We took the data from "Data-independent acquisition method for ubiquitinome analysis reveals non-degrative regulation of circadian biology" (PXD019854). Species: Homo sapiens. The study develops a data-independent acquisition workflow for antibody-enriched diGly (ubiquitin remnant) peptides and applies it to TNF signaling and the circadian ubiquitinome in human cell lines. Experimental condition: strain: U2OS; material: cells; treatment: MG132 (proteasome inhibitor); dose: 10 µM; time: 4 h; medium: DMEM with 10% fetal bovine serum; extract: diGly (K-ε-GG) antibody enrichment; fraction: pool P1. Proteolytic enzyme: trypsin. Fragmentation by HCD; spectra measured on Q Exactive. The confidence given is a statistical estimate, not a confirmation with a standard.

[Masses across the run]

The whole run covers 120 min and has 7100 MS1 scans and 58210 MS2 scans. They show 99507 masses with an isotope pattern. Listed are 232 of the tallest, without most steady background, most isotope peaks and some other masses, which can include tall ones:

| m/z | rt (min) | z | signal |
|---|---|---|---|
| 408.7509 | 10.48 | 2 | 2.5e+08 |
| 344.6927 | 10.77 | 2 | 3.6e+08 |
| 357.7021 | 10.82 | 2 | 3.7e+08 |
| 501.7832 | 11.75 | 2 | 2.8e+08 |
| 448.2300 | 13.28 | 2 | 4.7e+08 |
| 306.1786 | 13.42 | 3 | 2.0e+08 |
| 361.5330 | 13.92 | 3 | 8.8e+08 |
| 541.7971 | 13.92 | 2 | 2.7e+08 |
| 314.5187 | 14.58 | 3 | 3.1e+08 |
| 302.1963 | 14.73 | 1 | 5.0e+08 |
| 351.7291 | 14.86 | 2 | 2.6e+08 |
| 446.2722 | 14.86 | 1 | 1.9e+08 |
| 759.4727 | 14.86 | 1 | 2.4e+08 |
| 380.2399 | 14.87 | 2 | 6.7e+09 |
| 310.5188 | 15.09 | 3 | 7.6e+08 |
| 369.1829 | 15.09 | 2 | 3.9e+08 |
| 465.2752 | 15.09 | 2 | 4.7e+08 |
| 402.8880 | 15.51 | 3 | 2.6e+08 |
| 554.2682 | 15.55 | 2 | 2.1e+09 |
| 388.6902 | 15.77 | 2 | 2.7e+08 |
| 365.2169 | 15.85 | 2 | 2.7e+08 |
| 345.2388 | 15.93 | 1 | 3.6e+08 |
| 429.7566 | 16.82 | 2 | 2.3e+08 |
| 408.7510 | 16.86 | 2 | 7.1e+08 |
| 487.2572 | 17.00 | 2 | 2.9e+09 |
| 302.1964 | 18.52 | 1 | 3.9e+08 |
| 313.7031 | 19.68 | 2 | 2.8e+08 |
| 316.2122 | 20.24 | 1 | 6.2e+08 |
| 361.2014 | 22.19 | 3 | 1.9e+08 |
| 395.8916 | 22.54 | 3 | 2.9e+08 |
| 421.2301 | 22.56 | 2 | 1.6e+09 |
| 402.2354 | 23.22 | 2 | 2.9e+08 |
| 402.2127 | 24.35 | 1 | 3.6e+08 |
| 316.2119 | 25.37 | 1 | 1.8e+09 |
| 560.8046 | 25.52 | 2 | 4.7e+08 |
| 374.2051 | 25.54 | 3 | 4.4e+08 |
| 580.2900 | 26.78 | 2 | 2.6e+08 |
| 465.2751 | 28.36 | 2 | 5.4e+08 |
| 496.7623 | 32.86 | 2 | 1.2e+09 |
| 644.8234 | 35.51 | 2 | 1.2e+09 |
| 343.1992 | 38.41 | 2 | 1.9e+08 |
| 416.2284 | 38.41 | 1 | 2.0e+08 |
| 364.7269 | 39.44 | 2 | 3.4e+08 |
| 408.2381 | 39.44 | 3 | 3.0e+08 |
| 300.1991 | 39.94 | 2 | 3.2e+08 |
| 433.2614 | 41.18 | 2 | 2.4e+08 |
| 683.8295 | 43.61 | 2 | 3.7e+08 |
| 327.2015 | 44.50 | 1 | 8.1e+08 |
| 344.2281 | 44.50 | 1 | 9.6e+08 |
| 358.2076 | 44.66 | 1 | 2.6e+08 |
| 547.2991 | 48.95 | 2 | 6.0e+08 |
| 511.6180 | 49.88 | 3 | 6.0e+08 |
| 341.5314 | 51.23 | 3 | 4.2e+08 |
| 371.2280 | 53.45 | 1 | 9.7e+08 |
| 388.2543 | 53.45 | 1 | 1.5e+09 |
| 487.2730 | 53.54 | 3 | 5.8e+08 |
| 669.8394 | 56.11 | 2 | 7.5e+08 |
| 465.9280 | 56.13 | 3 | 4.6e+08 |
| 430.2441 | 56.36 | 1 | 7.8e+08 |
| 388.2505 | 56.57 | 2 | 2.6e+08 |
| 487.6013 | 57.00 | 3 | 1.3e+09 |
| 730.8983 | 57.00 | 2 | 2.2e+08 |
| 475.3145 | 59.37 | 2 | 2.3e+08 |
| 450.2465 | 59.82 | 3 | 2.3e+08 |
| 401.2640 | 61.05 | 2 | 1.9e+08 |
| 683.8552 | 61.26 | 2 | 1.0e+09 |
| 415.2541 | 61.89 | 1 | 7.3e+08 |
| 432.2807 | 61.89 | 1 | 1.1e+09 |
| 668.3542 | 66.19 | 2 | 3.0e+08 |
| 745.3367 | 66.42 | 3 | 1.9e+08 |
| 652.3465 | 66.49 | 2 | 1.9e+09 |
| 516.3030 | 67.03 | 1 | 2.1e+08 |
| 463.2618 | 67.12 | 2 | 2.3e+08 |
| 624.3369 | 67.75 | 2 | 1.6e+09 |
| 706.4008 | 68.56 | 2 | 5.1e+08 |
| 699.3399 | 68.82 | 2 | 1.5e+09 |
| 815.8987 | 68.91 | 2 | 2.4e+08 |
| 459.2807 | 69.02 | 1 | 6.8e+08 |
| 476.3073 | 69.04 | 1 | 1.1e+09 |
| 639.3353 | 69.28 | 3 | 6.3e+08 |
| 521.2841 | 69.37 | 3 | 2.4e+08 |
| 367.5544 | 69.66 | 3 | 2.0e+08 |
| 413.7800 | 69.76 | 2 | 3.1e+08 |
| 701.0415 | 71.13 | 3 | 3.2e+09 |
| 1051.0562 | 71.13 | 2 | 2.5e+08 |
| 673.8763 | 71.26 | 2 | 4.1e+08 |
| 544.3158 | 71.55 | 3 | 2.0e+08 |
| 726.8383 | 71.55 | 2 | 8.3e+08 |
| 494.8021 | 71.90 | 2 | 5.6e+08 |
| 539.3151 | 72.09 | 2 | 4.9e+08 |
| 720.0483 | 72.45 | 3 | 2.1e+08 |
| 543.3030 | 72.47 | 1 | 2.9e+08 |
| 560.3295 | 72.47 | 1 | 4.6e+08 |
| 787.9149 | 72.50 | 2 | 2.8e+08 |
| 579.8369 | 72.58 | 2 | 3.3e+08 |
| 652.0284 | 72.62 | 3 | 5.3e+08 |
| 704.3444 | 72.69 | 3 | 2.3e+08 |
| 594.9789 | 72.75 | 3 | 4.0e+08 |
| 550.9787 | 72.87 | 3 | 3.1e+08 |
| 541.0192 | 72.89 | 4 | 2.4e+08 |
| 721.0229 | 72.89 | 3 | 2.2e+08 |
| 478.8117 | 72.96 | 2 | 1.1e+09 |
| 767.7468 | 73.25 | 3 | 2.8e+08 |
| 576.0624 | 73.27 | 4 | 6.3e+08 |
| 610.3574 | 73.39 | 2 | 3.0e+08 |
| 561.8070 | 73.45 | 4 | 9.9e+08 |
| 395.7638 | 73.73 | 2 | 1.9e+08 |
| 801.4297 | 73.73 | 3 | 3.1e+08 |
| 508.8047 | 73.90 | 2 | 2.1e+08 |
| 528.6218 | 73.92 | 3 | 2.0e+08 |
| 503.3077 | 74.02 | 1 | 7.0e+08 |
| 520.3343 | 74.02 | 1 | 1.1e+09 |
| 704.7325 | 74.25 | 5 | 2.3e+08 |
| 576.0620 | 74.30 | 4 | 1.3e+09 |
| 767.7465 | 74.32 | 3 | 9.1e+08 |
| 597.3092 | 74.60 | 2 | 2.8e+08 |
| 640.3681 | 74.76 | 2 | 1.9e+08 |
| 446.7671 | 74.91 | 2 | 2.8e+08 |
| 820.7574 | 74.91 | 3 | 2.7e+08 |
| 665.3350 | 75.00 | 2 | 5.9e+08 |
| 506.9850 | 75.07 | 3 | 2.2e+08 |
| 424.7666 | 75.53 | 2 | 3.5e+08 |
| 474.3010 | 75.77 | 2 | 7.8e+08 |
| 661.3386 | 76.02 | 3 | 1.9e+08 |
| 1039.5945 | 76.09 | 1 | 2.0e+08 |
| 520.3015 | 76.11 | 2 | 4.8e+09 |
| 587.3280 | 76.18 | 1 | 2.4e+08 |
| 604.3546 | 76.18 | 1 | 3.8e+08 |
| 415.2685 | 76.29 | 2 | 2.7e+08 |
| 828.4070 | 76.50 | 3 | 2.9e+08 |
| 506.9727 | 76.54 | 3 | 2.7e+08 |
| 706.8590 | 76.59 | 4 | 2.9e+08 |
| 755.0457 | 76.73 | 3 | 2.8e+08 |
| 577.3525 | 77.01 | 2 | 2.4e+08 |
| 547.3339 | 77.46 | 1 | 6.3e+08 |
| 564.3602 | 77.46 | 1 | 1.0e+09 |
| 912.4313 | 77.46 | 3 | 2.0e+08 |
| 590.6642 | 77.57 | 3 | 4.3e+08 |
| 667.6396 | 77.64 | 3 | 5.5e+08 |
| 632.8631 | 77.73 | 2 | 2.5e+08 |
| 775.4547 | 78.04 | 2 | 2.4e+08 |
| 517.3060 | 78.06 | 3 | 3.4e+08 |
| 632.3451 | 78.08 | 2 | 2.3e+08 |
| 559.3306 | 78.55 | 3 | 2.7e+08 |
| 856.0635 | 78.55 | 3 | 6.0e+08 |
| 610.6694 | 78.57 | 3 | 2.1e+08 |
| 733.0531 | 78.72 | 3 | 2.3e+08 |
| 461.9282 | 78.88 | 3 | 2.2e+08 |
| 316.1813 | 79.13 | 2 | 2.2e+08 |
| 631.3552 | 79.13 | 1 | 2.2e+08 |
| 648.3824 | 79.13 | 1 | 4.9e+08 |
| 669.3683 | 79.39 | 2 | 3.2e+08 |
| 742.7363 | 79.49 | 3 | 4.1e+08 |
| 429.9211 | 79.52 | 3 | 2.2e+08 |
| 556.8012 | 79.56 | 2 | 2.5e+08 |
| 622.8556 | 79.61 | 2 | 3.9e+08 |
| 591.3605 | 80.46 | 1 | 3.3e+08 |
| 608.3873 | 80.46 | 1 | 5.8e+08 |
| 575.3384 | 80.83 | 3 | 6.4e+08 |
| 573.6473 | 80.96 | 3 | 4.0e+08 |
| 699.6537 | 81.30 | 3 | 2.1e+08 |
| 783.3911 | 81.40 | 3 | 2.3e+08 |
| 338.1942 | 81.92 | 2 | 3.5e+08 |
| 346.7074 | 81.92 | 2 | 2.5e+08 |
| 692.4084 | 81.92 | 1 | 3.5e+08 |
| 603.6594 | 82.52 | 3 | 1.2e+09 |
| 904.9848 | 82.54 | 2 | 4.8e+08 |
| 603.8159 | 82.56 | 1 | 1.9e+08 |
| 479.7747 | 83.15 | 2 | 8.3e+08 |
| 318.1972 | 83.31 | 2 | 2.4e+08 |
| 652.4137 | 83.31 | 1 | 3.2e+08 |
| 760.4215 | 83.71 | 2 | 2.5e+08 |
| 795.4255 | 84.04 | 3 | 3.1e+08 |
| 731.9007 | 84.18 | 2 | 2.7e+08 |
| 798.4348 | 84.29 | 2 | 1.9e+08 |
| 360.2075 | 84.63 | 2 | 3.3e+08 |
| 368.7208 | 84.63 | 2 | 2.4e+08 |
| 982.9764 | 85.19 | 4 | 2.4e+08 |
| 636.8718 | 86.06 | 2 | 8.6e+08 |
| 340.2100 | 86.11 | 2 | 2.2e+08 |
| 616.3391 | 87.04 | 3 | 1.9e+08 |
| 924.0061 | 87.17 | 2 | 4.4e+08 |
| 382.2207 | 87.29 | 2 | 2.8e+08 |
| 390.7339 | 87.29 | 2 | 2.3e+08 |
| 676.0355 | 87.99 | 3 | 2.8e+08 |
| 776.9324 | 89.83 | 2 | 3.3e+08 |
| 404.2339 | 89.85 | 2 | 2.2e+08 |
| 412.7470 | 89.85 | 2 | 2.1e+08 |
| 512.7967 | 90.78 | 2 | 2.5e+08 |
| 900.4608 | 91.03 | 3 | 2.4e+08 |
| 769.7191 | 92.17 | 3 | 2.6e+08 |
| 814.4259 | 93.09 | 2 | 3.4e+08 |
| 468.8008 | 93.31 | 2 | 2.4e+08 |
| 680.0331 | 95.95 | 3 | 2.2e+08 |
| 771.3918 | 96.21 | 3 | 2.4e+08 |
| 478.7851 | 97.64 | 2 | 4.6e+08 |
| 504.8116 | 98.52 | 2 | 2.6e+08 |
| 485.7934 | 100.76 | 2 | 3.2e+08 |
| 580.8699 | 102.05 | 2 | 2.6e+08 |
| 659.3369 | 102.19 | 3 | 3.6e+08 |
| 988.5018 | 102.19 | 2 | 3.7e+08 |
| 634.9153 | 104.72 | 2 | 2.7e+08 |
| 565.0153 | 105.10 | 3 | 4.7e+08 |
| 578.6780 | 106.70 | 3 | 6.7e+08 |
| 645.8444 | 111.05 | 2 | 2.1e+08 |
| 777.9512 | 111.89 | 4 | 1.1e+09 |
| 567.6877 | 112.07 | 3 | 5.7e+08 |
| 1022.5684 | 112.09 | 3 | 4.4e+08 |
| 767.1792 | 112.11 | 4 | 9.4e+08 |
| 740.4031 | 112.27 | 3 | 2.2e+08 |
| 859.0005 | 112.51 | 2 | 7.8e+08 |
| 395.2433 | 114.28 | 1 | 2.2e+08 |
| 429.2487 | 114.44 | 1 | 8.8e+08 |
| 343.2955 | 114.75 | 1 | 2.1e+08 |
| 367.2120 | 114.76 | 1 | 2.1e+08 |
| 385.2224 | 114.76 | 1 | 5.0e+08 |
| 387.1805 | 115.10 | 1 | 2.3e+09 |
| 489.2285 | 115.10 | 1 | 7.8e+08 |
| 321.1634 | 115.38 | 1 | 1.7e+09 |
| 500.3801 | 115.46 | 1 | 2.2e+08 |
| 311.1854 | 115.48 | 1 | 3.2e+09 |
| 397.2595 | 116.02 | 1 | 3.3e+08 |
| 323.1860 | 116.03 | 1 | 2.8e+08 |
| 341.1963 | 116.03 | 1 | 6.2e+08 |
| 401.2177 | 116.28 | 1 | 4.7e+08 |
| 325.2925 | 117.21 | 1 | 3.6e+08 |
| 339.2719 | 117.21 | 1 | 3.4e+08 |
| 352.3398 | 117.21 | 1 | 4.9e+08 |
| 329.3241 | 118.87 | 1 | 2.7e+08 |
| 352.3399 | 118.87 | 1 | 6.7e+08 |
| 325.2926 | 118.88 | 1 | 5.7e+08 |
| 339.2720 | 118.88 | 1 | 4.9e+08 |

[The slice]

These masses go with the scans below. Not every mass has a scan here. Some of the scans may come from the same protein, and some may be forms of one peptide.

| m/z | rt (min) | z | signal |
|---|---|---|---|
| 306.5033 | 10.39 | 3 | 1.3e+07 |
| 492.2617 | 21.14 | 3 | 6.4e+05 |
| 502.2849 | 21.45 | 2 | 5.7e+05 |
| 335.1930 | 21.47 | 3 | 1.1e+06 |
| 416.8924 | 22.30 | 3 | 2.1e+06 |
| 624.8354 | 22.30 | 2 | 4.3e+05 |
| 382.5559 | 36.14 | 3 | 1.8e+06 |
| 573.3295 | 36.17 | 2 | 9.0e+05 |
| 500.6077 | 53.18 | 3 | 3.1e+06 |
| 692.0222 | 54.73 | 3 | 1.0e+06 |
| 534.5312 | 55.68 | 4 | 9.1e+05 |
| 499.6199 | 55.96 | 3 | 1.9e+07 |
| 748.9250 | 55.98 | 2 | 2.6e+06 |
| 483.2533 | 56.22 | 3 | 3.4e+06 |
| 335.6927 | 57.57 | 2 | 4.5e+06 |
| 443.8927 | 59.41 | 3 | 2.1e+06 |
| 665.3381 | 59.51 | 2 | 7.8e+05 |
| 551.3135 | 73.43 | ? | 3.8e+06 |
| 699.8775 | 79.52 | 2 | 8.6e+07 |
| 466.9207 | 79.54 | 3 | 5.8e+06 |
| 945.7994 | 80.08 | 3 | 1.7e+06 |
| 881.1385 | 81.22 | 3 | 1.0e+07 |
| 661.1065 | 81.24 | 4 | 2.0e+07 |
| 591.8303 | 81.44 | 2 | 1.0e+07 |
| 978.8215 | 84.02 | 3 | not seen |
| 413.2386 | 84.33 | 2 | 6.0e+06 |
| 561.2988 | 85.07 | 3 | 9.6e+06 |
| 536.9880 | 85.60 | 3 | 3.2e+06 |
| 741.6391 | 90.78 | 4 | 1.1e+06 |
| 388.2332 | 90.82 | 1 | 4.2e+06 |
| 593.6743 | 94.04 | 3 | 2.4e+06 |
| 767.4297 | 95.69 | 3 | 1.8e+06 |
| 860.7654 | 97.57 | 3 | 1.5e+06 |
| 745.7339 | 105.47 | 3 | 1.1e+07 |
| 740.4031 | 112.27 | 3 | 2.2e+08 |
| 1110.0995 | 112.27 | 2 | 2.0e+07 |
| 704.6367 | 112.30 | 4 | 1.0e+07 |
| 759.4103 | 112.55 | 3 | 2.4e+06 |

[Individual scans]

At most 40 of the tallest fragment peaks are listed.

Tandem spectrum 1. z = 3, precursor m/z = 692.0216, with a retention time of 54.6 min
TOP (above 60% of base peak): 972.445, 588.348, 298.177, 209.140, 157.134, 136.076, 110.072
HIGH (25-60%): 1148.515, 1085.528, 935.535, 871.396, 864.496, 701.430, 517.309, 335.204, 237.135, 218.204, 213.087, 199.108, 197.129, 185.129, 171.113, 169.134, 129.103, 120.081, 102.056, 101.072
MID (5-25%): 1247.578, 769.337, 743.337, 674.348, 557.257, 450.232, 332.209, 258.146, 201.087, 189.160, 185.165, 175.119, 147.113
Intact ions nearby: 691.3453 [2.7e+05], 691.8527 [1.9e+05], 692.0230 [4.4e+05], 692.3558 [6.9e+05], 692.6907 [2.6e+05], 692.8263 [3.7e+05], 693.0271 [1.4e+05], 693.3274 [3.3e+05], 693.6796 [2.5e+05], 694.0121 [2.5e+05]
Proposed peptide: LAEENPDLQEAYIAK[+114.0429]QK
Reliability: very strong
Annotated peaks: 147.113 [y1], 517.309 [y3], 588.348 [y4], 701.430 [y5], 864.496 [y6], 935.535 [y7], 185.129 [b2], 557.257 [b5], 769.337 [b7], 129.103 [y1-18], 258.146 [y2-17], 157.134 [a2], 101.072 [Q immonium], 102.056 [E immonium], 136.076 [Y immonium]

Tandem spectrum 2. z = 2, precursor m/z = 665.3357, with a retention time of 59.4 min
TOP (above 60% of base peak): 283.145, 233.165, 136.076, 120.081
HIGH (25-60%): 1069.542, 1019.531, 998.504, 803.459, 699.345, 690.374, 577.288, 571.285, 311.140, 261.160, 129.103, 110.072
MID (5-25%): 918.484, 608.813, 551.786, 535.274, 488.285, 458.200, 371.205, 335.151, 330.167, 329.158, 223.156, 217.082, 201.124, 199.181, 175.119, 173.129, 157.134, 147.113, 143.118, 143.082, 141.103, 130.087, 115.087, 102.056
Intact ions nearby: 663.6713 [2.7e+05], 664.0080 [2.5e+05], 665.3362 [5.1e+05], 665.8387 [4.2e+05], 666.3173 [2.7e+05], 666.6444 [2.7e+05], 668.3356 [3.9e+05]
Proposed peptide: YFTDIIK[+114.0429]C[+57.0215]R
Reliability: very strong
Annotated peaks: 175.119 [y1], 335.151 [y2], 577.288 [y3], 690.374 [y4], 803.459 [y5], 918.484 [y6], 1019.531 [y7], 311.140 [b2], 283.145 [a2], 217.082 [internal TD], 330.167 [internal TDI], 120.081 [F immonium], 136.076 [Y immonium]

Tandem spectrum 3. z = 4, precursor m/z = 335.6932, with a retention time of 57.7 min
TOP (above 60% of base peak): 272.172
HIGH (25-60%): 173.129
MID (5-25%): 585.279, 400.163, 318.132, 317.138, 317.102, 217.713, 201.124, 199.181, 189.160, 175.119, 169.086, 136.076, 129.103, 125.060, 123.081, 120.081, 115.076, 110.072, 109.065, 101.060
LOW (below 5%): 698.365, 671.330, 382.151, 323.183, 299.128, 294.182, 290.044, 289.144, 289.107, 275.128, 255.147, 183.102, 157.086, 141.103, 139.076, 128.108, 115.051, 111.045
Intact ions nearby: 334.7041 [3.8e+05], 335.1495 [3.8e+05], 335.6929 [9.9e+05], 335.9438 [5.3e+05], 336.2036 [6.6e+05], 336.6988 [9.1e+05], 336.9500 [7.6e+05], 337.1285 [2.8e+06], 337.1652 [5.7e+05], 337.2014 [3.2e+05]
Proposed peptide: no peptide assigned

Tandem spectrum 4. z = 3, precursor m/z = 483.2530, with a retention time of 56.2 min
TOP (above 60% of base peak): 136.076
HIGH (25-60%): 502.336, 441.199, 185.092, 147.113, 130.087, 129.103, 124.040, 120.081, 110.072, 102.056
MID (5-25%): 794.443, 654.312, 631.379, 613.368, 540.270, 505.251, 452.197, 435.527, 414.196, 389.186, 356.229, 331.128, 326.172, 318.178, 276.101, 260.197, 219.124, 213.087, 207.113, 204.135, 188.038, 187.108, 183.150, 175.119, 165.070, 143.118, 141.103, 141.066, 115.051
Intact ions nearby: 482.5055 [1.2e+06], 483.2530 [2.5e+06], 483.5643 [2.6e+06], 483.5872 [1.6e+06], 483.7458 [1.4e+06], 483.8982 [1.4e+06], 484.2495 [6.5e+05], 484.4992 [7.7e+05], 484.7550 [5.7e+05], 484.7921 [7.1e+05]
Proposed peptide: DPIDVNYEK[+114.0429]LK
Reliability: very strong
Annotated peaks: 147.113 [y1], 260.197 [y2], 502.336 [y3], 631.379 [y4], 794.443 [y5], 213.087 [b2], 326.172 [b3], 441.199 [b4], 540.270 [b5], 654.312 [b6], 129.103 [y1-18], 130.087 [y1-17], 613.368 [y4-18], 185.092 [a2], 356.229 [internal K[+114.0429]L], 102.056 [E immonium], 136.076 [Y immonium]

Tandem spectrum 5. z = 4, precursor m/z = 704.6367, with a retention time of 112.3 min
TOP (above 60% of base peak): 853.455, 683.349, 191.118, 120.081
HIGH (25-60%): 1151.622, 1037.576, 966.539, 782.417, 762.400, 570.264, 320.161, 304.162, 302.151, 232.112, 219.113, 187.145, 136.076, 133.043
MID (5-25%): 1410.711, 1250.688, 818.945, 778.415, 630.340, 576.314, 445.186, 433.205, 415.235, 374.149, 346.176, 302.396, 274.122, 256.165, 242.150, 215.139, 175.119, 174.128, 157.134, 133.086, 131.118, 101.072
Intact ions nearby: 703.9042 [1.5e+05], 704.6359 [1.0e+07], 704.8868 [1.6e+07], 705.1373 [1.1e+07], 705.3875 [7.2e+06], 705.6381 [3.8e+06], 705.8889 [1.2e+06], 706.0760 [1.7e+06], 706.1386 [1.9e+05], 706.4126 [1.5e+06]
Proposed peptide: AFTLYSLLQAALLC[+57.0215]VNAIAVLHEER
Reliability: very strong
Annotated peaks: 175.119 [y1], 304.162 [y2], 433.205 [y3], 570.264 [y4], 782.417 [y6], 853.455 [y7], 966.539 [y8], 1151.622 [y10], 576.314 [y10^2], 1250.688 [y11], 1410.711 [y12], 762.400 [y13^2], 818.945 [y14^2], 219.113 [b2], 320.161 [b3], 1037.576 [b9], 302.151 [b3-18], 415.235 [b4-18], 778.415 [b7-18], 191.118 [a2], 187.145 [internal TL-28], 215.139 [internal TL], 242.150 [internal LQ], 256.165 [internal AAL], 274.122 [internal LC[+57.0215]], 374.149 [internal C[+57.0215]VN], 445.186 [internal C[+57.0215]VNA], 101.072 [Q immonium], 120.081 [F immonium], 133.043 [C(cam) immonium], 136.076 [Y immonium]

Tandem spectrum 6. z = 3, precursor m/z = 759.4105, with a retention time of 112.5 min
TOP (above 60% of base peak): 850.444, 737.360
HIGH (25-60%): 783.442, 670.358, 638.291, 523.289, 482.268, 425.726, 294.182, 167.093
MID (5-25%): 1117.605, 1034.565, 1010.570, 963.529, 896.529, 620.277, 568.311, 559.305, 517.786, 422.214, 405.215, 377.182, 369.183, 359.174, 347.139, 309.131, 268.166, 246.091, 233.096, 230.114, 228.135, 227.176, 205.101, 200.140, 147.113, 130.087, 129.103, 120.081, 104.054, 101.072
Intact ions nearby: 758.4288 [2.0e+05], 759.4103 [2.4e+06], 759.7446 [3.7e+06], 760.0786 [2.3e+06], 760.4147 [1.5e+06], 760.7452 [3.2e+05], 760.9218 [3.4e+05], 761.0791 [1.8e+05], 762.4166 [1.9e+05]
Proposed peptide: [+57.0215]-HNLSEVLLATMNILFTQFK
Reliability: very weak
Competing matches: H[+57.0215]NLSEVLLATMNILFTQFK (very weak)
Same sequence; the site is what is uncertain.
Annotated peaks for the leading candidate: 147.113 [y1], 294.182 [y2], 523.289 [y4], 670.358 [y5], 783.442 [y6], 896.529 [y7], 1010.570 [y8], 309.131 [b2], 422.214 [b3], 638.291 [b5], 737.360 [b6], 369.183 [b6^2], 850.444 [b7], 425.726 [b7^2], 963.529 [b8], 482.268 [b8^2], 1034.565 [b9], 517.786 [b9^2], 568.311 [b10^2], 129.103 [y1-18], 130.087 [y1-17], 405.215 [y3-17], 620.277 [b5-18], 1117.605 [b10-18], 559.305 [b10-18^2], 167.093 [a1], 200.140 [internal NL-28], 205.101 [internal TM-28], 227.176 [internal LL], 228.135 [internal NL], 230.114 [internal TQ], 233.096 [internal TM], 246.091 [internal MN], 347.139 [internal TMN], 359.174 [internal MNI], 377.182 [internal FTQ], 101.072 [Q immonium], 104.054 [M immonium], 120.081 [F immonium]

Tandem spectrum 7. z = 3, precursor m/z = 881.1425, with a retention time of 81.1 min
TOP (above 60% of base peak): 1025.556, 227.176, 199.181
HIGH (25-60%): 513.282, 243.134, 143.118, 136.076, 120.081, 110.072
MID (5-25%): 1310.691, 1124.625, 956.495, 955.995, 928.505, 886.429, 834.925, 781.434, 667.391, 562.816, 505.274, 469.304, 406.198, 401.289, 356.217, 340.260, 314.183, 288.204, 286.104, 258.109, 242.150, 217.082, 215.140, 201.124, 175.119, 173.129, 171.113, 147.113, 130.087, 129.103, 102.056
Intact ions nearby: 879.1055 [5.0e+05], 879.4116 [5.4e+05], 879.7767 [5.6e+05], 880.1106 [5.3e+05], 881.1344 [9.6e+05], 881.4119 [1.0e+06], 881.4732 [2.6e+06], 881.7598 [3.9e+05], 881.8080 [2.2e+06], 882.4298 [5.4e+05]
Proposed peptide: LILEYVK[+114.0429]ASEAGEVPFNHEILR
Reliability: very strong
Annotated peaks: 175.119 [y1], 288.204 [y2], 401.289 [y3], 667.391 [y5], 781.434 [y6], 928.505 [y7], 1025.556 [y8], 513.282 [y8^2], 1124.625 [y9], 562.816 [y9^2], 1310.691 [y11], 834.925 [y15^2], 955.995 [y16^2], 227.176 [b2], 340.260 [b3], 469.304 [b4], 199.181 [a2], 215.140 [internal LE-28], 217.082 [internal SE], 243.134 [internal LE], 258.109 [internal EAG], 314.183 [internal K[+114.0429]A], 356.217 [internal ILE], 406.198 [internal LEY], 102.056 [E immonium], 110.072 [H immonium], 120.081 [F immonium], 136.076 [Y immonium], 956.495 [y16^2 iso1]

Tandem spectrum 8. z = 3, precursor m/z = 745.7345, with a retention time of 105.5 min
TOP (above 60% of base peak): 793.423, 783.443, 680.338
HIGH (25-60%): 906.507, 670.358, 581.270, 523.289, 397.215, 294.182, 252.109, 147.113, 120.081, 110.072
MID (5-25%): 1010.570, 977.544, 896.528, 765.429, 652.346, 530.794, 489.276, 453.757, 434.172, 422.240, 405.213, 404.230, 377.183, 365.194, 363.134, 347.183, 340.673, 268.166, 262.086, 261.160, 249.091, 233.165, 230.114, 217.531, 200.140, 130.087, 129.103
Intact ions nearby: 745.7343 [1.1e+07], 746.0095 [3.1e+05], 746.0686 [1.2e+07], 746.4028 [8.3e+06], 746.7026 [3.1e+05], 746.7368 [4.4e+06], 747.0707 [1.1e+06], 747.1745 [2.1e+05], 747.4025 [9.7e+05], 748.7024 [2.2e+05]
Proposed peptide: HNLSEVLLATM[+15.9949]NILFTQFK
Reliability: very strong
Annotated peaks: 147.113 [y1], 294.182 [y2], 422.240 [y3], 523.289 [y4], 670.358 [y5], 783.443 [y6], 896.528 [y7], 1010.570 [y8], 252.109 [b2], 365.194 [b3], 581.270 [b5], 680.338 [b6], 340.673 [b6^2], 793.423 [b7], 397.215 [b7^2], 906.507 [b8], 453.757 [b8^2], 977.544 [b9], 489.276 [b9^2], 129.103 [y1-18], 130.087 [y1-17], 404.230 [y3-18], 405.213 [y3-17], 652.346 [y5-18], 765.429 [y6-18], 347.183 [b3-18], 530.794 [b10-18^2], 230.114 [internal TQ], 233.165 [internal LF-28], 249.091 [internal TM[+15.9949]], 261.160 [internal LF], 262.086 [internal M[+15.9949]N], 363.134 [internal TM[+15.9949]N], 377.183 [internal FTQ], 434.172 [internal ATM[+15.9949]N], 110.072 [H immonium], 120.081 [F immonium]

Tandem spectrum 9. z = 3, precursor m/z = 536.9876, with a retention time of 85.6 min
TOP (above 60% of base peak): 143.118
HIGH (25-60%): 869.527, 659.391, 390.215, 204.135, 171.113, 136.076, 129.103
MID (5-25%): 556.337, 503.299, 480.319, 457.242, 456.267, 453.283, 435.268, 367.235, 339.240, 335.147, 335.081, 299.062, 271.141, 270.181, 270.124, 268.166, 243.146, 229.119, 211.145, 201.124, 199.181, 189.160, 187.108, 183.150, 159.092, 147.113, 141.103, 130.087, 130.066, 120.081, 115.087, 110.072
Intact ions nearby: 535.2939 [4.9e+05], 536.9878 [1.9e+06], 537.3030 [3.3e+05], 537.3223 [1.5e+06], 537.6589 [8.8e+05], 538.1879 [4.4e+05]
Proposed peptide: GLIDVK[+114.0429]PLGVIWGK
Reliability: very strong
Annotated peaks: 147.113 [y1], 204.135 [y2], 390.215 [y3], 503.299 [y4], 659.391 [y6], 869.527 [y8], 435.268 [y8^2], 556.337 [y9^2], 171.113 [b2], 129.103 [y1-18], 130.087 [y1-17], 187.108 [y2-17], 143.118 [a2], 183.150 [internal PL-28], 201.124 [internal ID-28], 211.145 [internal PL], 229.119 [internal ID], 268.166 [internal PLG], 270.181 [internal LGV], 367.235 [internal PLGV], 453.283 [internal K[+114.0429]PL], 457.242 [internal DVK[+114.0429]], 480.319 [internal PLGVI], 159.092 [W immonium]

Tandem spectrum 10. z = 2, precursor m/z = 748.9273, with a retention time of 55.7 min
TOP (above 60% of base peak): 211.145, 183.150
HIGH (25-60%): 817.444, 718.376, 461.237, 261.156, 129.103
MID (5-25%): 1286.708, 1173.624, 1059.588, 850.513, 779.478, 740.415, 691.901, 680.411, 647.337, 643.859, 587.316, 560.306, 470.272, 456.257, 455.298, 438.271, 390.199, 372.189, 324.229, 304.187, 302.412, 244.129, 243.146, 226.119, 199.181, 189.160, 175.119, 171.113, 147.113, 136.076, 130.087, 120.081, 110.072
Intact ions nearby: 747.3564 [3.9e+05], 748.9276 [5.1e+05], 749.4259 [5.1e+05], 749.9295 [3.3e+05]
Proposed peptide: PIINK[+114.0429]VASVAENK
Reliability: very strong
Annotated peaks: 147.113 [y1], 261.156 [y2], 390.199 [y3], 461.237 [y4], 560.306 [y5], 647.337 [y6], 718.376 [y7], 817.444 [y8], 1059.588 [y9], 1173.624 [y10], 587.316 [y10^2], 1286.708 [y11], 643.859 [y11^2], 211.145 [b2], 324.229 [b3], 438.271 [b4], 680.411 [b5], 779.478 [b6], 850.513 [b7], 129.103 [y1-18], 130.087 [y1-17], 243.146 [y2-18], 244.129 [y2-17], 372.189 [y3-18], 183.150 [a2], 740.415 [parent-17^2], 171.113 [internal VA], 456.257 [internal NK[+114.0429]V], 470.272 [internal INK[+114.0429]]

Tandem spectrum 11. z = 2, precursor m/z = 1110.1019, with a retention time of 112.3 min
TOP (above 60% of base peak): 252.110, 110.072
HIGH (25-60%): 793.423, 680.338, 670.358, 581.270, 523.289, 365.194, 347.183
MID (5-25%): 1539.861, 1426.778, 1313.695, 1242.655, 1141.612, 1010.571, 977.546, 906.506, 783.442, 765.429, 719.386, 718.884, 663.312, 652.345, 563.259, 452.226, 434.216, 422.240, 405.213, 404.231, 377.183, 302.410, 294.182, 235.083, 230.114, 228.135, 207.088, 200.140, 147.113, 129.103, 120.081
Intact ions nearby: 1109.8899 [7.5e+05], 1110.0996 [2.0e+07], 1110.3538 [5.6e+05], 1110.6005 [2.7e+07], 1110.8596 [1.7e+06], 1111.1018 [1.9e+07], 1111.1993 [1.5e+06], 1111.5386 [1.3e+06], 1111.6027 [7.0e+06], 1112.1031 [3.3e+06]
Relative to scan 8, the neutral mass is about 15.99 Da lighter. Shared peaks include that scan's b9, y1, y2, y3, y4, y5, y6 and y8.
Proposed peptide: HNLSEVLLATMNILFTQFK
Reliability: very strong
Annotated peaks: 147.113 [y1], 294.182 [y2], 422.240 [y3], 523.289 [y4], 670.358 [y5], 783.442 [y6], 1010.571 [y8], 1141.612 [y9], 1242.655 [y10], 1313.695 [y11], 1426.778 [y12], 1539.861 [y13], 252.110 [b2], 365.194 [b3], 452.226 [b4], 581.270 [b5], 680.338 [b6], 793.423 [b7], 906.506 [b8], 977.546 [b9], 718.884 [b13^2], 129.103 [y1-18], 404.231 [y3-18], 405.213 [y3-17], 652.345 [y5-18], 765.429 [y6-18], 235.083 [b2-17], 347.183 [b3-18], 434.216 [b4-18], 563.259 [b5-18], 663.312 [b6-17], 200.140 [internal NL-28], 228.135 [internal NL], 230.114 [internal TQ], 377.183 [internal FTQ], 110.072 [H immonium], 120.081 [F immonium], 719.386 [b13^2 iso1]

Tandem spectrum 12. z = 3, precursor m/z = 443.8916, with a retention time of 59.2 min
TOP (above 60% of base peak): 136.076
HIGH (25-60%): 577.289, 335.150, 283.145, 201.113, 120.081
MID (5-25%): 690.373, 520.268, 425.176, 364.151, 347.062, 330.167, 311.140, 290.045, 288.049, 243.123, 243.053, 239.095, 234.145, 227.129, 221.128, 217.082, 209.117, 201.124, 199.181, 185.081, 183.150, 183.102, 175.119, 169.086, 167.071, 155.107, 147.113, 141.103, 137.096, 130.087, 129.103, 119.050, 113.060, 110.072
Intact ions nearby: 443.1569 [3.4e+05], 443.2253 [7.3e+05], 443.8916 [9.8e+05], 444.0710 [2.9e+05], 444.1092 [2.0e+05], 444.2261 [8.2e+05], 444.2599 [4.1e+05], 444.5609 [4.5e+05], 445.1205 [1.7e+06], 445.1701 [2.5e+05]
The same neutral mass as scan 2, at another charge and at about the same time. Shared peaks include that scan's b2, y1, y2, y3 and y4.
Proposed peptide: YFTDIIK[+114.0429]C[+57.0215]R
Reliability: very strong
Annotated peaks: 175.119 [y1], 335.150 [y2], 577.289 [y3], 690.373 [y4], 311.140 [b2], 283.145 [a2], 217.082 [internal TD], 330.167 [internal TDI], 364.151 [internal FTD], 120.081 [F immonium], 136.076 [Y immonium]

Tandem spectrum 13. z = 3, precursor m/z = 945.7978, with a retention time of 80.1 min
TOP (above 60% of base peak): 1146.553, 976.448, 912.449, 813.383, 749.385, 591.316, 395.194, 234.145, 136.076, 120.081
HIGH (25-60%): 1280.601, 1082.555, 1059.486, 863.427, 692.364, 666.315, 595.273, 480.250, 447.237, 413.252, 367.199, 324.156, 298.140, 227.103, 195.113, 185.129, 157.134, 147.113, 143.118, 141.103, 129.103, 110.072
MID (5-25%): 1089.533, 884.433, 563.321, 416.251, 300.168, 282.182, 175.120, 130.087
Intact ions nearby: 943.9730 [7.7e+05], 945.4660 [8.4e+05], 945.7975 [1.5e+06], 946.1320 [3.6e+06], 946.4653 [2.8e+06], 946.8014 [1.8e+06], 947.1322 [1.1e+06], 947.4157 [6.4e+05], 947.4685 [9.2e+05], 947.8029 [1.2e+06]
Proposed peptide: IAPPEAPVTGYM[+15.9949]FGK[+114.0429]GIYFADM[+15.9949]VSK
Reliability: strong
Annotated peaks: 147.113 [y1], 234.145 [y2], 480.250 [y4], 595.273 [y5], 298.140 [y5^2], 666.315 [y6], 813.383 [y7], 976.448 [y8], 1089.533 [y9], 1146.553 [y10], 185.129 [b2], 282.182 [b3], 129.103 [y1-18], 130.087 [y1-17], 416.251 [y4-64], 749.385 [y7-64], 912.449 [y8-64], 1082.555 [y10-64], 157.134 [a2], 195.113 [internal PP], 227.103 [internal PE], 300.168 [internal GK[+114.0429]], 324.156 [internal PPE], 395.194 [internal APPE], 413.252 [internal K[+114.0429]GI], 447.237 [internal FGK[+114.0429]], 591.316 [internal PPEAPV], 120.081 [F immonium], 136.076 [Y immonium]

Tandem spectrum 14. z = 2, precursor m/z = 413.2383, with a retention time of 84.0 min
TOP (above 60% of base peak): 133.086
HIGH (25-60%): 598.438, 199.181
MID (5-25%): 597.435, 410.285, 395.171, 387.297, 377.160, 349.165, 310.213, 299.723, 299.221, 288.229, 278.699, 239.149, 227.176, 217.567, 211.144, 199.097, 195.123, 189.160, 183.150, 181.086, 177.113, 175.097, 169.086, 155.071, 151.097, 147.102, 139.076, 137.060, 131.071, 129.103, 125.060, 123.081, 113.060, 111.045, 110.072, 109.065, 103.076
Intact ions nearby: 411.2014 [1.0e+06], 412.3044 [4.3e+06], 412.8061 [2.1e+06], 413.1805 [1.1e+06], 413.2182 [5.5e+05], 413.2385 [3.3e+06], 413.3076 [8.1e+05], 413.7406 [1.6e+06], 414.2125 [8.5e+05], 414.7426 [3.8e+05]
Proposed peptide: no reliable match

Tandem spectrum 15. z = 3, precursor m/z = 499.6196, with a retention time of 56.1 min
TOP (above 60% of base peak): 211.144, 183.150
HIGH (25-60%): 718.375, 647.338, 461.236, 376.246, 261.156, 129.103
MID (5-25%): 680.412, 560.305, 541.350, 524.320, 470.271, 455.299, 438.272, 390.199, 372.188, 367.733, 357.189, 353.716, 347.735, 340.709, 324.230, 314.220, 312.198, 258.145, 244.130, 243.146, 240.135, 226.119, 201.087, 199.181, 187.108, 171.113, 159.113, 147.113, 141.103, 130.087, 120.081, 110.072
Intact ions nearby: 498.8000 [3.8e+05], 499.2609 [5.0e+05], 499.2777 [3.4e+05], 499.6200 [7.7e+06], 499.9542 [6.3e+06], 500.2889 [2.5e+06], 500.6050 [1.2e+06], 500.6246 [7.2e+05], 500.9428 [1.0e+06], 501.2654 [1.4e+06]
Same neutral mass as scan 10, in a different charge state and at about the same time. Recurring here: scan 10's b5, y1, y2, y3, y4, y5, y6 and y7.
Proposed peptide: PIINK[+114.0429]VASVAENK
Reliability: very strong
Annotated peaks: 147.113 [y1], 261.156 [y2], 390.199 [y3], 461.236 [y4], 560.305 [y5], 647.338 [y6], 718.375 [y7], 211.144 [b2], 324.230 [b3], 438.272 [b4], 680.412 [b5], 340.709 [b5^2], 129.103 [y1-18], 130.087 [y1-17], 243.146 [y2-18], 244.130 [y2-17], 372.188 [y3-18], 183.150 [a2], 159.113 [internal SV-28], 171.113 [internal VA], 187.108 [internal SV], 201.087 [internal AE], 240.135 [internal VAS-18], 258.145 [internal VAS], 357.189 [internal NK[+114.0429]], 470.271 [internal INK[+114.0429]]

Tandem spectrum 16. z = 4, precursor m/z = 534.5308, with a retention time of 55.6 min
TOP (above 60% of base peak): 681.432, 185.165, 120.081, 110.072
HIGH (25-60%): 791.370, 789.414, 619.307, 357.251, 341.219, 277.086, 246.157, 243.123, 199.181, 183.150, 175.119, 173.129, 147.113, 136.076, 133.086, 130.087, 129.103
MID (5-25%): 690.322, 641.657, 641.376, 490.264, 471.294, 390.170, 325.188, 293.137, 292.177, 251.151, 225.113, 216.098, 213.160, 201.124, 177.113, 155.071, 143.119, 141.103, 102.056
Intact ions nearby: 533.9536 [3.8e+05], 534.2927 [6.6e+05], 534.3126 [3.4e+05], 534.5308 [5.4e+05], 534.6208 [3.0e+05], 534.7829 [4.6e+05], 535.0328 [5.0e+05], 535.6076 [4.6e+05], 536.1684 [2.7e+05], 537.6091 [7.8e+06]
Proposed peptide: VINTSHLSIHK[+114.0429]TWEEAR
Reliability: strong
Annotated peaks: 175.119 [y1], 246.157 [y2], 690.322 [y5], 791.370 [y6], 641.657 [y15^3], 213.160 [b2], 185.165 [a2], 102.056 [E immonium], 110.072 [H immonium]

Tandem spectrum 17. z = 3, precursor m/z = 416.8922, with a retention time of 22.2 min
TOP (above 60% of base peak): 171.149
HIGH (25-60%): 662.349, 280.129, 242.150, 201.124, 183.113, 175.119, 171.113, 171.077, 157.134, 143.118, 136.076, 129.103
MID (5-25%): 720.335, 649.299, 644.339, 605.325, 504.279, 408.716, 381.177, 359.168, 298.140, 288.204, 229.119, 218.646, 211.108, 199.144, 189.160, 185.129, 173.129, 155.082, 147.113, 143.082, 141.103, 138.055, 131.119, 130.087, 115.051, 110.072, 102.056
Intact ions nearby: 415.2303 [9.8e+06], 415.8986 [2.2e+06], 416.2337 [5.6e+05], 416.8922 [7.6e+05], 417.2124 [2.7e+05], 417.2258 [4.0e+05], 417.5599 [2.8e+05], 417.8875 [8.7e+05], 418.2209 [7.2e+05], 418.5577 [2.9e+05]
Proposed peptide: VVGLAM[+15.9949]GTK[+114.0429]DK
Reliability: very strong
Annotated peaks: 147.113 [y1], 504.279 [y3], 605.325 [y4], 662.349 [y5], 199.144 [b2], 644.339 [b7], 129.103 [y1-18], 130.087 [y1-17], 171.149 [a2], 242.150 [internal GLA]

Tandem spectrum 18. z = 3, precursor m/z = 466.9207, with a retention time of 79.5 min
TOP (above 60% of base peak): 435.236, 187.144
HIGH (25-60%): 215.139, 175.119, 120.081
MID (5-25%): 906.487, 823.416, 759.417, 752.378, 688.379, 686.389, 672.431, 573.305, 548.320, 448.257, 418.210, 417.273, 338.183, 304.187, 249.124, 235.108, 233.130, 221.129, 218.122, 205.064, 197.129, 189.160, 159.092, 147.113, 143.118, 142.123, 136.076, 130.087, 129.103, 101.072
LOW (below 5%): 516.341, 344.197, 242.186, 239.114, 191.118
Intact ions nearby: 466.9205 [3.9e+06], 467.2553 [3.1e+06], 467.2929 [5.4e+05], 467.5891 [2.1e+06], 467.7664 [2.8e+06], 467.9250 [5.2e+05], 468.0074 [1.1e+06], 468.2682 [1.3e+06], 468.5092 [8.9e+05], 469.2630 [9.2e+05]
Proposed peptide: TLITFAGM[+15.9949]IPYR
Reliability: very strong
Annotated peaks: 175.119 [y1], 338.183 [y2], 435.236 [y3], 218.122 [y3^2], 548.320 [y4], 752.378 [y6], 823.416 [y7], 215.139 [b2], 418.210 [y3-17], 688.379 [y6-64], 759.417 [y7-64], 906.487 [y8-64], 197.129 [b2-18], 686.389 [b7-18], 187.144 [a2], 205.064 [internal GM[+15.9949]], 221.129 [internal TF-28], 249.124 [internal TF], 120.081 [F immonium], 136.076 [Y immonium]

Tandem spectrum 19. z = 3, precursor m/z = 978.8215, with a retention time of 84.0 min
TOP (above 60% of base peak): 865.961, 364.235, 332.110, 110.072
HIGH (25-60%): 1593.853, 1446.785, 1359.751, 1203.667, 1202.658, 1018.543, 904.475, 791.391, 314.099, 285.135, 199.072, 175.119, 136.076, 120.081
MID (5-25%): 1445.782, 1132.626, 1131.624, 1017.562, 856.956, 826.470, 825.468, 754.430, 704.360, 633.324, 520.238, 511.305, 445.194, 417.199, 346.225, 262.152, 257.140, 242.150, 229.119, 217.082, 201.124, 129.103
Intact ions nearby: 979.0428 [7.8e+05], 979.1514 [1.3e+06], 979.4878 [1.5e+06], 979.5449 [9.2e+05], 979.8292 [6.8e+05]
Proposed peptide: DTDIQGFLK[+114.0429]NEK[+114.0429]DNALLSAIEESR
Reliability: moderate
Annotated peaks: 175.119 [y1], 262.152 [y2], 520.238 [y4], 633.324 [y5], 704.360 [y6], 791.391 [y7], 904.475 [y8], 1017.562 [y9], 217.082 [b2], 332.110 [b3], 445.194 [b4], 199.072 [b2-18], 314.099 [b3-18], 417.199 [a4], 120.081 [F immonium]

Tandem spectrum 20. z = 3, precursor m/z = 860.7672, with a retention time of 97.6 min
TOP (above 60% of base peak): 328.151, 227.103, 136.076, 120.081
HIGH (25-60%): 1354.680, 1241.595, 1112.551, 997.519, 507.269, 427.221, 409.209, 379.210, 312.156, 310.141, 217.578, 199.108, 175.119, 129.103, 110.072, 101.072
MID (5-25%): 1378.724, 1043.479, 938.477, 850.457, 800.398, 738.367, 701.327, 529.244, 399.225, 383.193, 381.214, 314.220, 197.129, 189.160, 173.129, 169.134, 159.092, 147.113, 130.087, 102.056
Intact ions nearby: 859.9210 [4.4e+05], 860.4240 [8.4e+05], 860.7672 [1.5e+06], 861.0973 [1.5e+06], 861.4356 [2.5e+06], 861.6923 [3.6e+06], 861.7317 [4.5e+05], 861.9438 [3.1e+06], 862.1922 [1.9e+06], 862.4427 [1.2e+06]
Proposed peptide: PETVPVDFQNVLEDFTK[+114.0429]QGFR
Reliability: very strong
Annotated peaks: 175.119 [y1], 379.210 [y3], 507.269 [y4], 850.457 [y6], 997.519 [y7], 1112.551 [y8], 1241.595 [y9], 1354.680 [y10], 227.103 [b2], 328.151 [b3], 427.221 [b4], 738.367 [b7], 310.141 [b3-18], 409.209 [b4-18], 199.108 [a2], 399.225 [a4], 169.134 [internal VP-28], 197.129 [internal VP], 312.156 [internal PVD], 701.327 [internal PVDFQN], 101.072 [Q immonium], 102.056 [E immonium], 120.081 [F immonium]

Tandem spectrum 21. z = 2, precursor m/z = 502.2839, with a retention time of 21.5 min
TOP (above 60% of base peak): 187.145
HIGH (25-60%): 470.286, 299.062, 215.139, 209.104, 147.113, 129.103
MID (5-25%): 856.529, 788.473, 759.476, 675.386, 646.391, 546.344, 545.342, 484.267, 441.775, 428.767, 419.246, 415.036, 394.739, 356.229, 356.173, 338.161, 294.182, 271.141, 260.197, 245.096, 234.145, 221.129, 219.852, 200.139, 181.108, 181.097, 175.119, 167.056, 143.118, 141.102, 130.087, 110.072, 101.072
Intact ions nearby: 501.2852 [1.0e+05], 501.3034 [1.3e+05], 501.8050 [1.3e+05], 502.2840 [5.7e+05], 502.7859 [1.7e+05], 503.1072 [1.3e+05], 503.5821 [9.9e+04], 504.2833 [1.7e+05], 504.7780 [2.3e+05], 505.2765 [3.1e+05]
Proposed peptide: M[+15.9949]PLGK[+114.0429]LSK
Reliability: very strong
Annotated peaks: 147.113 [y1], 234.145 [y2], 646.391 [y5], 759.476 [y6], 856.529 [y7], 428.767 [y7^2], 245.096 [b2], 129.103 [y1-18], 130.087 [y1-17], 181.097 [b2-64], 294.182 [b3-64], 470.286 [parent-64^2]

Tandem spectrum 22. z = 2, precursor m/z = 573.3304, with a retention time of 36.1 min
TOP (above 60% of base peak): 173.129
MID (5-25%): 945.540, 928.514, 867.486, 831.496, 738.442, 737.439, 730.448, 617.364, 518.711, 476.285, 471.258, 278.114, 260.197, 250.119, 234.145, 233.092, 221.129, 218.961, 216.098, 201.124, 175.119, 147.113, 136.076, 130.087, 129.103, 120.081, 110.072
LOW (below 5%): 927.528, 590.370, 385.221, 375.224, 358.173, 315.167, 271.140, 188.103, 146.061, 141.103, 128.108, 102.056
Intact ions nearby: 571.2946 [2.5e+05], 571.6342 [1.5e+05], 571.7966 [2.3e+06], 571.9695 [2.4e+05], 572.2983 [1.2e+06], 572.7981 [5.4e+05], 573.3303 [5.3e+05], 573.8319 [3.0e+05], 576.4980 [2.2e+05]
Proposed peptide: SINTLK[+114.0429]DIK
Reliability: very strong
Annotated peaks: 147.113 [y1], 260.197 [y2], 375.224 [y3], 617.364 [y4], 730.448 [y5], 831.496 [y6], 945.540 [y7], 201.124 [b2], 315.167 [b3], 129.103 [y1-18], 130.087 [y1-17], 927.528 [y7-18], 928.514 [y7-17], 173.129 [a2], 188.103 [internal NT-28], 216.098 [internal NT], 358.173 [internal K[+114.0429]D], 471.258 [internal LK[+114.0429]D]

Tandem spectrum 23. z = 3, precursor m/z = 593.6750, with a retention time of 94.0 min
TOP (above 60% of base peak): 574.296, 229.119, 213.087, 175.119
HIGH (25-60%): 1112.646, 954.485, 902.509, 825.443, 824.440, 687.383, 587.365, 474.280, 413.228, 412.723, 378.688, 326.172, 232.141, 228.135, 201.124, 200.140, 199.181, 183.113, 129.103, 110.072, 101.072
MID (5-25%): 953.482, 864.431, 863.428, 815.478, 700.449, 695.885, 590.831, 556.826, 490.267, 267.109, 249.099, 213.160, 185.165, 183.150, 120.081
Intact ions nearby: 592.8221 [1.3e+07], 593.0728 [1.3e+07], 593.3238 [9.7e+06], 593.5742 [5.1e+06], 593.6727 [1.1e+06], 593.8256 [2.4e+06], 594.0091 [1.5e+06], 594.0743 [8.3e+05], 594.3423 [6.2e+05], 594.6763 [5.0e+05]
Proposed peptide: LDLPDLPLSDILK[+114.0429]GR
Reliability: very strong
Annotated peaks: 175.119 [y1], 232.141 [y2], 474.280 [y3], 587.365 [y4], 700.449 [y5], 815.478 [y6], 902.509 [y7], 1112.646 [y9], 556.826 [y9^2], 229.119 [b2], 201.124 [a2], 326.172 [internal DLP]
Probably mixed in: KFDVNTSAVQVLIEHIGNLDR, charge 4, m/z 592.82; its peaks: 490.267 [b4], 574.296 [y5], 687.383 [y6], 824.440 [y7], 863.428 [b8], 953.482 [y8]

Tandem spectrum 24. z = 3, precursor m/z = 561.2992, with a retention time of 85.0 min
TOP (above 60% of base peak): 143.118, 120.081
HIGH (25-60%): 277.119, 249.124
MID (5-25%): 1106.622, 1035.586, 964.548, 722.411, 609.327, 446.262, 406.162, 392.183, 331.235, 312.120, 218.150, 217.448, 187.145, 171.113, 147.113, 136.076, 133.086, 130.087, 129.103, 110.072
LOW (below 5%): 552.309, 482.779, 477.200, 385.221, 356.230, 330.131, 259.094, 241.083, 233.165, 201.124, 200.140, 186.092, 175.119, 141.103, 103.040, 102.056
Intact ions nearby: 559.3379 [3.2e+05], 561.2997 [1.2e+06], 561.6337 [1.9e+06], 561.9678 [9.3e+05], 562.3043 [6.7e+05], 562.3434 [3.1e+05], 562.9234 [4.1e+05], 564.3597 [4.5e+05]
Proposed peptide: GLFEEAAK[+114.0429]LYDLAK
Reliability: very strong
Annotated peaks: 147.113 [y1], 218.150 [y2], 331.235 [y3], 446.262 [y4], 609.327 [y5], 722.411 [y6], 964.548 [y7], 482.779 [y7^2], 1035.586 [y8], 1106.622 [y9], 171.113 [b2], 129.103 [y1-18], 130.087 [y1-17], 200.140 [y2-18], 201.124 [y2-17], 143.118 [a2], 241.083 [internal EE-18], 249.124 [internal FE-28], 259.094 [internal EE], 277.119 [internal FE], 312.120 [internal EEA-18], 330.131 [internal EEA], 356.230 [internal K[+114.0429]L], 385.221 [internal AAK[+114.0429]], 392.183 [internal LYD], 406.162 [internal FEE], 477.200 [internal FEEA], 102.056 [E immonium], 120.081 [F immonium], 136.076 [Y immonium]

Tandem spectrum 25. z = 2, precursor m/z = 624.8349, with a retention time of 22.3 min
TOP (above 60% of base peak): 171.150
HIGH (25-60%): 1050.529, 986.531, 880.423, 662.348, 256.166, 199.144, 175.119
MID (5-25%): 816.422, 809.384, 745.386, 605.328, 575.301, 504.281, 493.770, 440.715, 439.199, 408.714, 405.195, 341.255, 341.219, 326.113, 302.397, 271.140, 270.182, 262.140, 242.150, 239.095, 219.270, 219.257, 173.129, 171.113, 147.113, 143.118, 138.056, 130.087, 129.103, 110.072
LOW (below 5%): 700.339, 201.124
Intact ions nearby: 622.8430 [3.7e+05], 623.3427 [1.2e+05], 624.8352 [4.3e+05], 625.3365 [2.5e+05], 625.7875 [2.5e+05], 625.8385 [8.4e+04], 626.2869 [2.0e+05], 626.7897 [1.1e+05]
Same neutral mass as scan 17, in a different charge state and at about the same time. The peaks in common include that scan's b2, y1, y3, y4 and y5.
Proposed peptide: VVGLAM[+15.9949]GTK[+114.0429]DK
Reliability: very strong
Annotated peaks: 147.113 [y1], 262.140 [y2], 504.281 [y3], 605.328 [y4], 662.348 [y5], 809.384 [y6], 405.195 [y6^2], 880.423 [y7], 440.715 [y7^2], 1050.529 [y9], 575.301 [y10^2], 199.144 [b2], 256.166 [b3], 745.386 [b8], 129.103 [y1-18], 130.087 [y1-17], 816.422 [y7-64], 408.714 [y7-64^2], 986.531 [y9-64], 171.150 [a2], 143.118 [internal GL-28], 171.113 [internal GL], 242.150 [internal GLA], 270.182 [internal VGL], 341.219 [internal VGLA]

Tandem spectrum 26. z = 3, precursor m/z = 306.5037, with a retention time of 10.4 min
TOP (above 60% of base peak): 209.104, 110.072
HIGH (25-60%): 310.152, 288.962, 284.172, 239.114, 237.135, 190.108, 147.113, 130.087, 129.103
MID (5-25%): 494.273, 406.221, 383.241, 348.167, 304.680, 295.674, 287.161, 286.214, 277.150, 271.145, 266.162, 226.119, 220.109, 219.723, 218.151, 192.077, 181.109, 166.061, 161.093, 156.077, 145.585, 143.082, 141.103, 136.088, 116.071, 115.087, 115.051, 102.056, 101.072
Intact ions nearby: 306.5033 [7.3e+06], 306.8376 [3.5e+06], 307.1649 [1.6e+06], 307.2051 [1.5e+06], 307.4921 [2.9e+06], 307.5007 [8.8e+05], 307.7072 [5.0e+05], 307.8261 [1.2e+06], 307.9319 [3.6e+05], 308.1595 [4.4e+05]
Proposed peptide: AHTPQVHK
Reliability: very strong
Annotated peaks: 147.113 [y1], 284.172 [y2], 383.241 [y3], 304.680 [y5^2], 209.104 [b2], 310.152 [b3], 129.103 [y1-18], 130.087 [y1-17], 266.162 [y2-18], 494.273 [y4-17], 181.109 [a2], 226.119 [internal PQ], 237.135 [internal VH], 239.114 [internal HT], 101.072 [Q immonium], 110.072 [H immonium]

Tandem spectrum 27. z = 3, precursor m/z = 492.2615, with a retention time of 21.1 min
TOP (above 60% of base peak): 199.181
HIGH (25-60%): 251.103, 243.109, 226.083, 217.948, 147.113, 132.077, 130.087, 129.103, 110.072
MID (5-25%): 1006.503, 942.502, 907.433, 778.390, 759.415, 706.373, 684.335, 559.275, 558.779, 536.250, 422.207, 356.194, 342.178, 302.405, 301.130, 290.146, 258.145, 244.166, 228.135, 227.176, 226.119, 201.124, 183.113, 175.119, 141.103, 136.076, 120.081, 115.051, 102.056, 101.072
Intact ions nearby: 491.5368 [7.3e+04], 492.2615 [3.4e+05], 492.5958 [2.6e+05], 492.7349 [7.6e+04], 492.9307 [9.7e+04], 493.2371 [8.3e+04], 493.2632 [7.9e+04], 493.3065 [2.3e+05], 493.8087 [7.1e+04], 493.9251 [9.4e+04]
Proposed peptide: ILNQVEK[+114.0429]NM[+15.9949]QK
Reliability: very strong
Annotated peaks: 147.113 [y1], 422.207 [y3], 536.250 [y4], 778.390 [y5], 907.433 [y6], 1006.503 [y7], 227.176 [b2], 129.103 [y1-18], 130.087 [y1-17], 258.145 [y2-17], 942.502 [y7-64], 558.779 [y8-18^2], 559.275 [y8-17^2], 199.181 [a2], 342.178 [internal NQV], 356.194 [internal LNQ], 101.072 [Q immonium], 102.056 [E immonium]

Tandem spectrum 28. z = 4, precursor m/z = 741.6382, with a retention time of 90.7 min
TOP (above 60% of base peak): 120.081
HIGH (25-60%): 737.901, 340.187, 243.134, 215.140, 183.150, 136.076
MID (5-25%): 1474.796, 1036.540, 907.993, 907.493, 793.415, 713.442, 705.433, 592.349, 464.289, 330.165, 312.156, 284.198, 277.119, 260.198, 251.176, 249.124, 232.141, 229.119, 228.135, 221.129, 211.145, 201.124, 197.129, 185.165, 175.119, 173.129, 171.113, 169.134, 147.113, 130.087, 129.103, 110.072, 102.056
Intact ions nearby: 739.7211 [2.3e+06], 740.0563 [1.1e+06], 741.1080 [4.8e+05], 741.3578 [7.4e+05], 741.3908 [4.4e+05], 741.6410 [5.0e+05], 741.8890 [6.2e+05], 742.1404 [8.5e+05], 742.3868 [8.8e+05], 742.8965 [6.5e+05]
Proposed peptide: LESLSAATTFEPLEPVK[+114.0429]DTDIQGFLK
Reliability: strong
Annotated peaks: 147.113 [y1], 260.198 [y2], 464.289 [y4], 592.349 [y5], 705.433 [y6], 1036.540 [y9], 1474.796 [y12], 737.901 [y12^2], 907.493 [y15^2], 243.134 [b2], 330.165 [b3], 129.103 [y1-18], 130.087 [y1-17], 793.415 [y13-18^2], 312.156 [b3-18], 215.140 [a2], 169.134 [internal PV-28], 173.129 [internal SL-28], 183.150 [internal PL-28], 197.129 [internal PV], 201.124 [internal SL], 211.145 [internal PL], 221.129 [internal TF-28], 229.119 [internal DI], 249.124 [internal TF], 277.119 [internal FE], 340.187 [internal EPL], 102.056 [E immonium], 120.081 [F immonium], 907.993 [y15^2 iso1]

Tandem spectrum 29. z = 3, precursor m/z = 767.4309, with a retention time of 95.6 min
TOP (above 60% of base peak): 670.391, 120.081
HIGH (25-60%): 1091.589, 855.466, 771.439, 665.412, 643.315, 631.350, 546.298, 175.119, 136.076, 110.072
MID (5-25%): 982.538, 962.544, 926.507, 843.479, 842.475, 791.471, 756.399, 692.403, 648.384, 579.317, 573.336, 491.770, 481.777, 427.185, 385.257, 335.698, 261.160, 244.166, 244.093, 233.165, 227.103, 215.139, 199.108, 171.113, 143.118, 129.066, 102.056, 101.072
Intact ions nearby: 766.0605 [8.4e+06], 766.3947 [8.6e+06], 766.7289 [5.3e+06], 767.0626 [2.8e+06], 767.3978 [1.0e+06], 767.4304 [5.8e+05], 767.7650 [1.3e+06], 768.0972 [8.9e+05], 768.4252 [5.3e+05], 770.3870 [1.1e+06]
Proposed peptide: QGLRPIPEAEIGLAVIFM[+15.9949]TTK
Reliability: strong
Annotated peaks: 643.315 [y5], 756.399 [y6], 855.466 [y7], 926.507 [y8], 665.412 [b6], 962.544 [b9], 481.777 [b9^2], 1091.589 [b10], 546.298 [b10^2], 631.350 [b12^2], 579.317 [y5-64], 692.403 [y6-64], 791.471 [y7-64], 648.384 [b6-17], 101.072 [a1], 427.185 [internal PEAE], 102.056 [E immonium], 120.081 [F immonium]
Probably mixed in: GAGSYTIMVLFADQATPTSPIR, charge 3, m/z 766.06; its peaks: 129.066 [b2], 175.119 [y1], 385.257 [y3], 573.336 [y5], 670.391 [y6], 771.439 [y7], 842.475 [y8]

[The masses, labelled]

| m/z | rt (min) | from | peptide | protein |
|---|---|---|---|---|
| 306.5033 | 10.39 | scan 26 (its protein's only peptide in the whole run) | AHTPQVHK | MRPL30 (rests on one peptide) |
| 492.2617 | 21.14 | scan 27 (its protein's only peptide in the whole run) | ILNQVEK[+114.0429]NM[+15.9949]QK | RAPGEF2 (rests on one peptide) |
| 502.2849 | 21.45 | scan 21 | M[+15.9949]PLGK[+114.0429]LSK | PARP1 (or a close relative) |
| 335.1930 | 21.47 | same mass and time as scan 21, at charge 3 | M[+15.9949]PLGK[+114.0429]LSK | PARP1 (or a close relative) |
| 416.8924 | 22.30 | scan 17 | VVGLAM[+15.9949]GTK[+114.0429]DK | KDM5A |
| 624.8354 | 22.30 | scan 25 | VVGLAM[+15.9949]GTK[+114.0429]DK | KDM5A |
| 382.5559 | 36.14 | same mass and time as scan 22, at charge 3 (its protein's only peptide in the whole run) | SINTLK[+114.0429]DIK | DYNC2LI1 (rests on one peptide) |
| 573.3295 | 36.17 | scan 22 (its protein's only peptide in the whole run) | SINTLK[+114.0429]DIK | DYNC2LI1 (rests on one peptide) |
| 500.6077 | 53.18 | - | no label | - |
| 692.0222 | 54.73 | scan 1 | LAEENPDLQEAYIAK[+114.0429]QK | GDAP1 |
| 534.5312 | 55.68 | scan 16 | VINTSHLSIHK[+114.0429]TWEEAR | CAPN5 |
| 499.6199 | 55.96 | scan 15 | PIINK[+114.0429]VASVAENK | NUP93 |
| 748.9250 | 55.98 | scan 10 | PIINK[+114.0429]VASVAENK | NUP93 |
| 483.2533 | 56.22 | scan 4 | DPIDVNYEK[+114.0429]LK | PARP1 |
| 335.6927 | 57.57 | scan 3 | no label | - |
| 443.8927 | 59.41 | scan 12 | YFTDIIK[+114.0429]C[+57.0215]R | CAPN5 |
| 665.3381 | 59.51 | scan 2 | YFTDIIK[+114.0429]C[+57.0215]R | CAPN5 |
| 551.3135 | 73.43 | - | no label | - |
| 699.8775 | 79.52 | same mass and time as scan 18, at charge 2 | TLITFAGM[+15.9949]IPYR | NUP93 |
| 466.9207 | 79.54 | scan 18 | TLITFAGM[+15.9949]IPYR | NUP93 |
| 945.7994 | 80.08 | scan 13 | IAPPEAPVTGYM[+15.9949]FGK[+114.0429]GIYFADM[+15.9949]VSK | PARP1 |
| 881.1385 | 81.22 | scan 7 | LILEYVK[+114.0429]ASEAGEVPFNHEILR | COPS6 |
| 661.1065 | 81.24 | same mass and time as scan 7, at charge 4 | LILEYVK[+114.0429]ASEAGEVPFNHEILR | COPS6 |
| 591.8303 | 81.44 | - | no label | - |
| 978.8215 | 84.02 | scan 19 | DTDIQGFLK[+114.0429]NEK[+114.0429]DNALLSAIEESR (uncertain) | NUP93, if the peptide is right |
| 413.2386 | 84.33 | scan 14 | no label | - |
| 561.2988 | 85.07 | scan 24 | GLFEEAAK[+114.0429]LYDLAK | NUP93 |
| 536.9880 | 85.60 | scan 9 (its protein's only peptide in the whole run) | GLIDVK[+114.0429]PLGVIWGK | UBLCP1 (rests on one peptide) |
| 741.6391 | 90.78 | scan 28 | LESLSAATTFEPLEPVK[+114.0429]DTDIQGFLK | NUP93 |
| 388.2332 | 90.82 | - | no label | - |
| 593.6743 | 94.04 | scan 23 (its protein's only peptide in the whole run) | LDLPDLPLSDILK[+114.0429]GR | SPECC1 (rests on one peptide) |
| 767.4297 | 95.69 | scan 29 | QGLRPIPEAEIGLAVIFM[+15.9949]TTK | NBN |
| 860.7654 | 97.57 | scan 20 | PETVPVDFQNVLEDFTK[+114.0429]QGFR | ATP13A3 |
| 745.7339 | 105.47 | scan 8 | HNLSEVLLATM[+15.9949]NILFTQFK | NUP93 |
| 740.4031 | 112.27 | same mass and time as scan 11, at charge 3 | HNLSEVLLATMNILFTQFK | NUP93 |
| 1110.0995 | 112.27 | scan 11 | HNLSEVLLATMNILFTQFK | NUP93 |
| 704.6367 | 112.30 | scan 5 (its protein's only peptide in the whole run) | AFTLYSLLQAALLC[+57.0215]VNAIAVLHEER | IER3IP1 (rests on one peptide) |
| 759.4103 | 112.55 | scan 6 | [+57.0215]-HNLSEVLLATMNILFTQFK (only a guess) | NUP93, if the peptide is right |

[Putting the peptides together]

- Scans 2, 12 and 16: 2 peptides of Calpain-5 (CAPN5, O15484). These scans cover residues 333-358 of its 640 residues.
- Scans 4, 13 and 21: 3 peptides of Poly [ADP-ribose] polymerase 1 (PARP1, P09874). These scans cover residues 696-703, 788-798 and 879-903 of its 1014 residues. 1 of the peptides could also come from a close relative.
- Scans 8, 10, 11, 15, 18, 24 and 28: 5 peptides of Nuclear pore complex protein Nup93 (NUP93, Q8N1F7). These scans cover residues 78-103, 607-633, 743-761 and 791-802 of its 819 residues. Scans 6 and 19 may belong here too.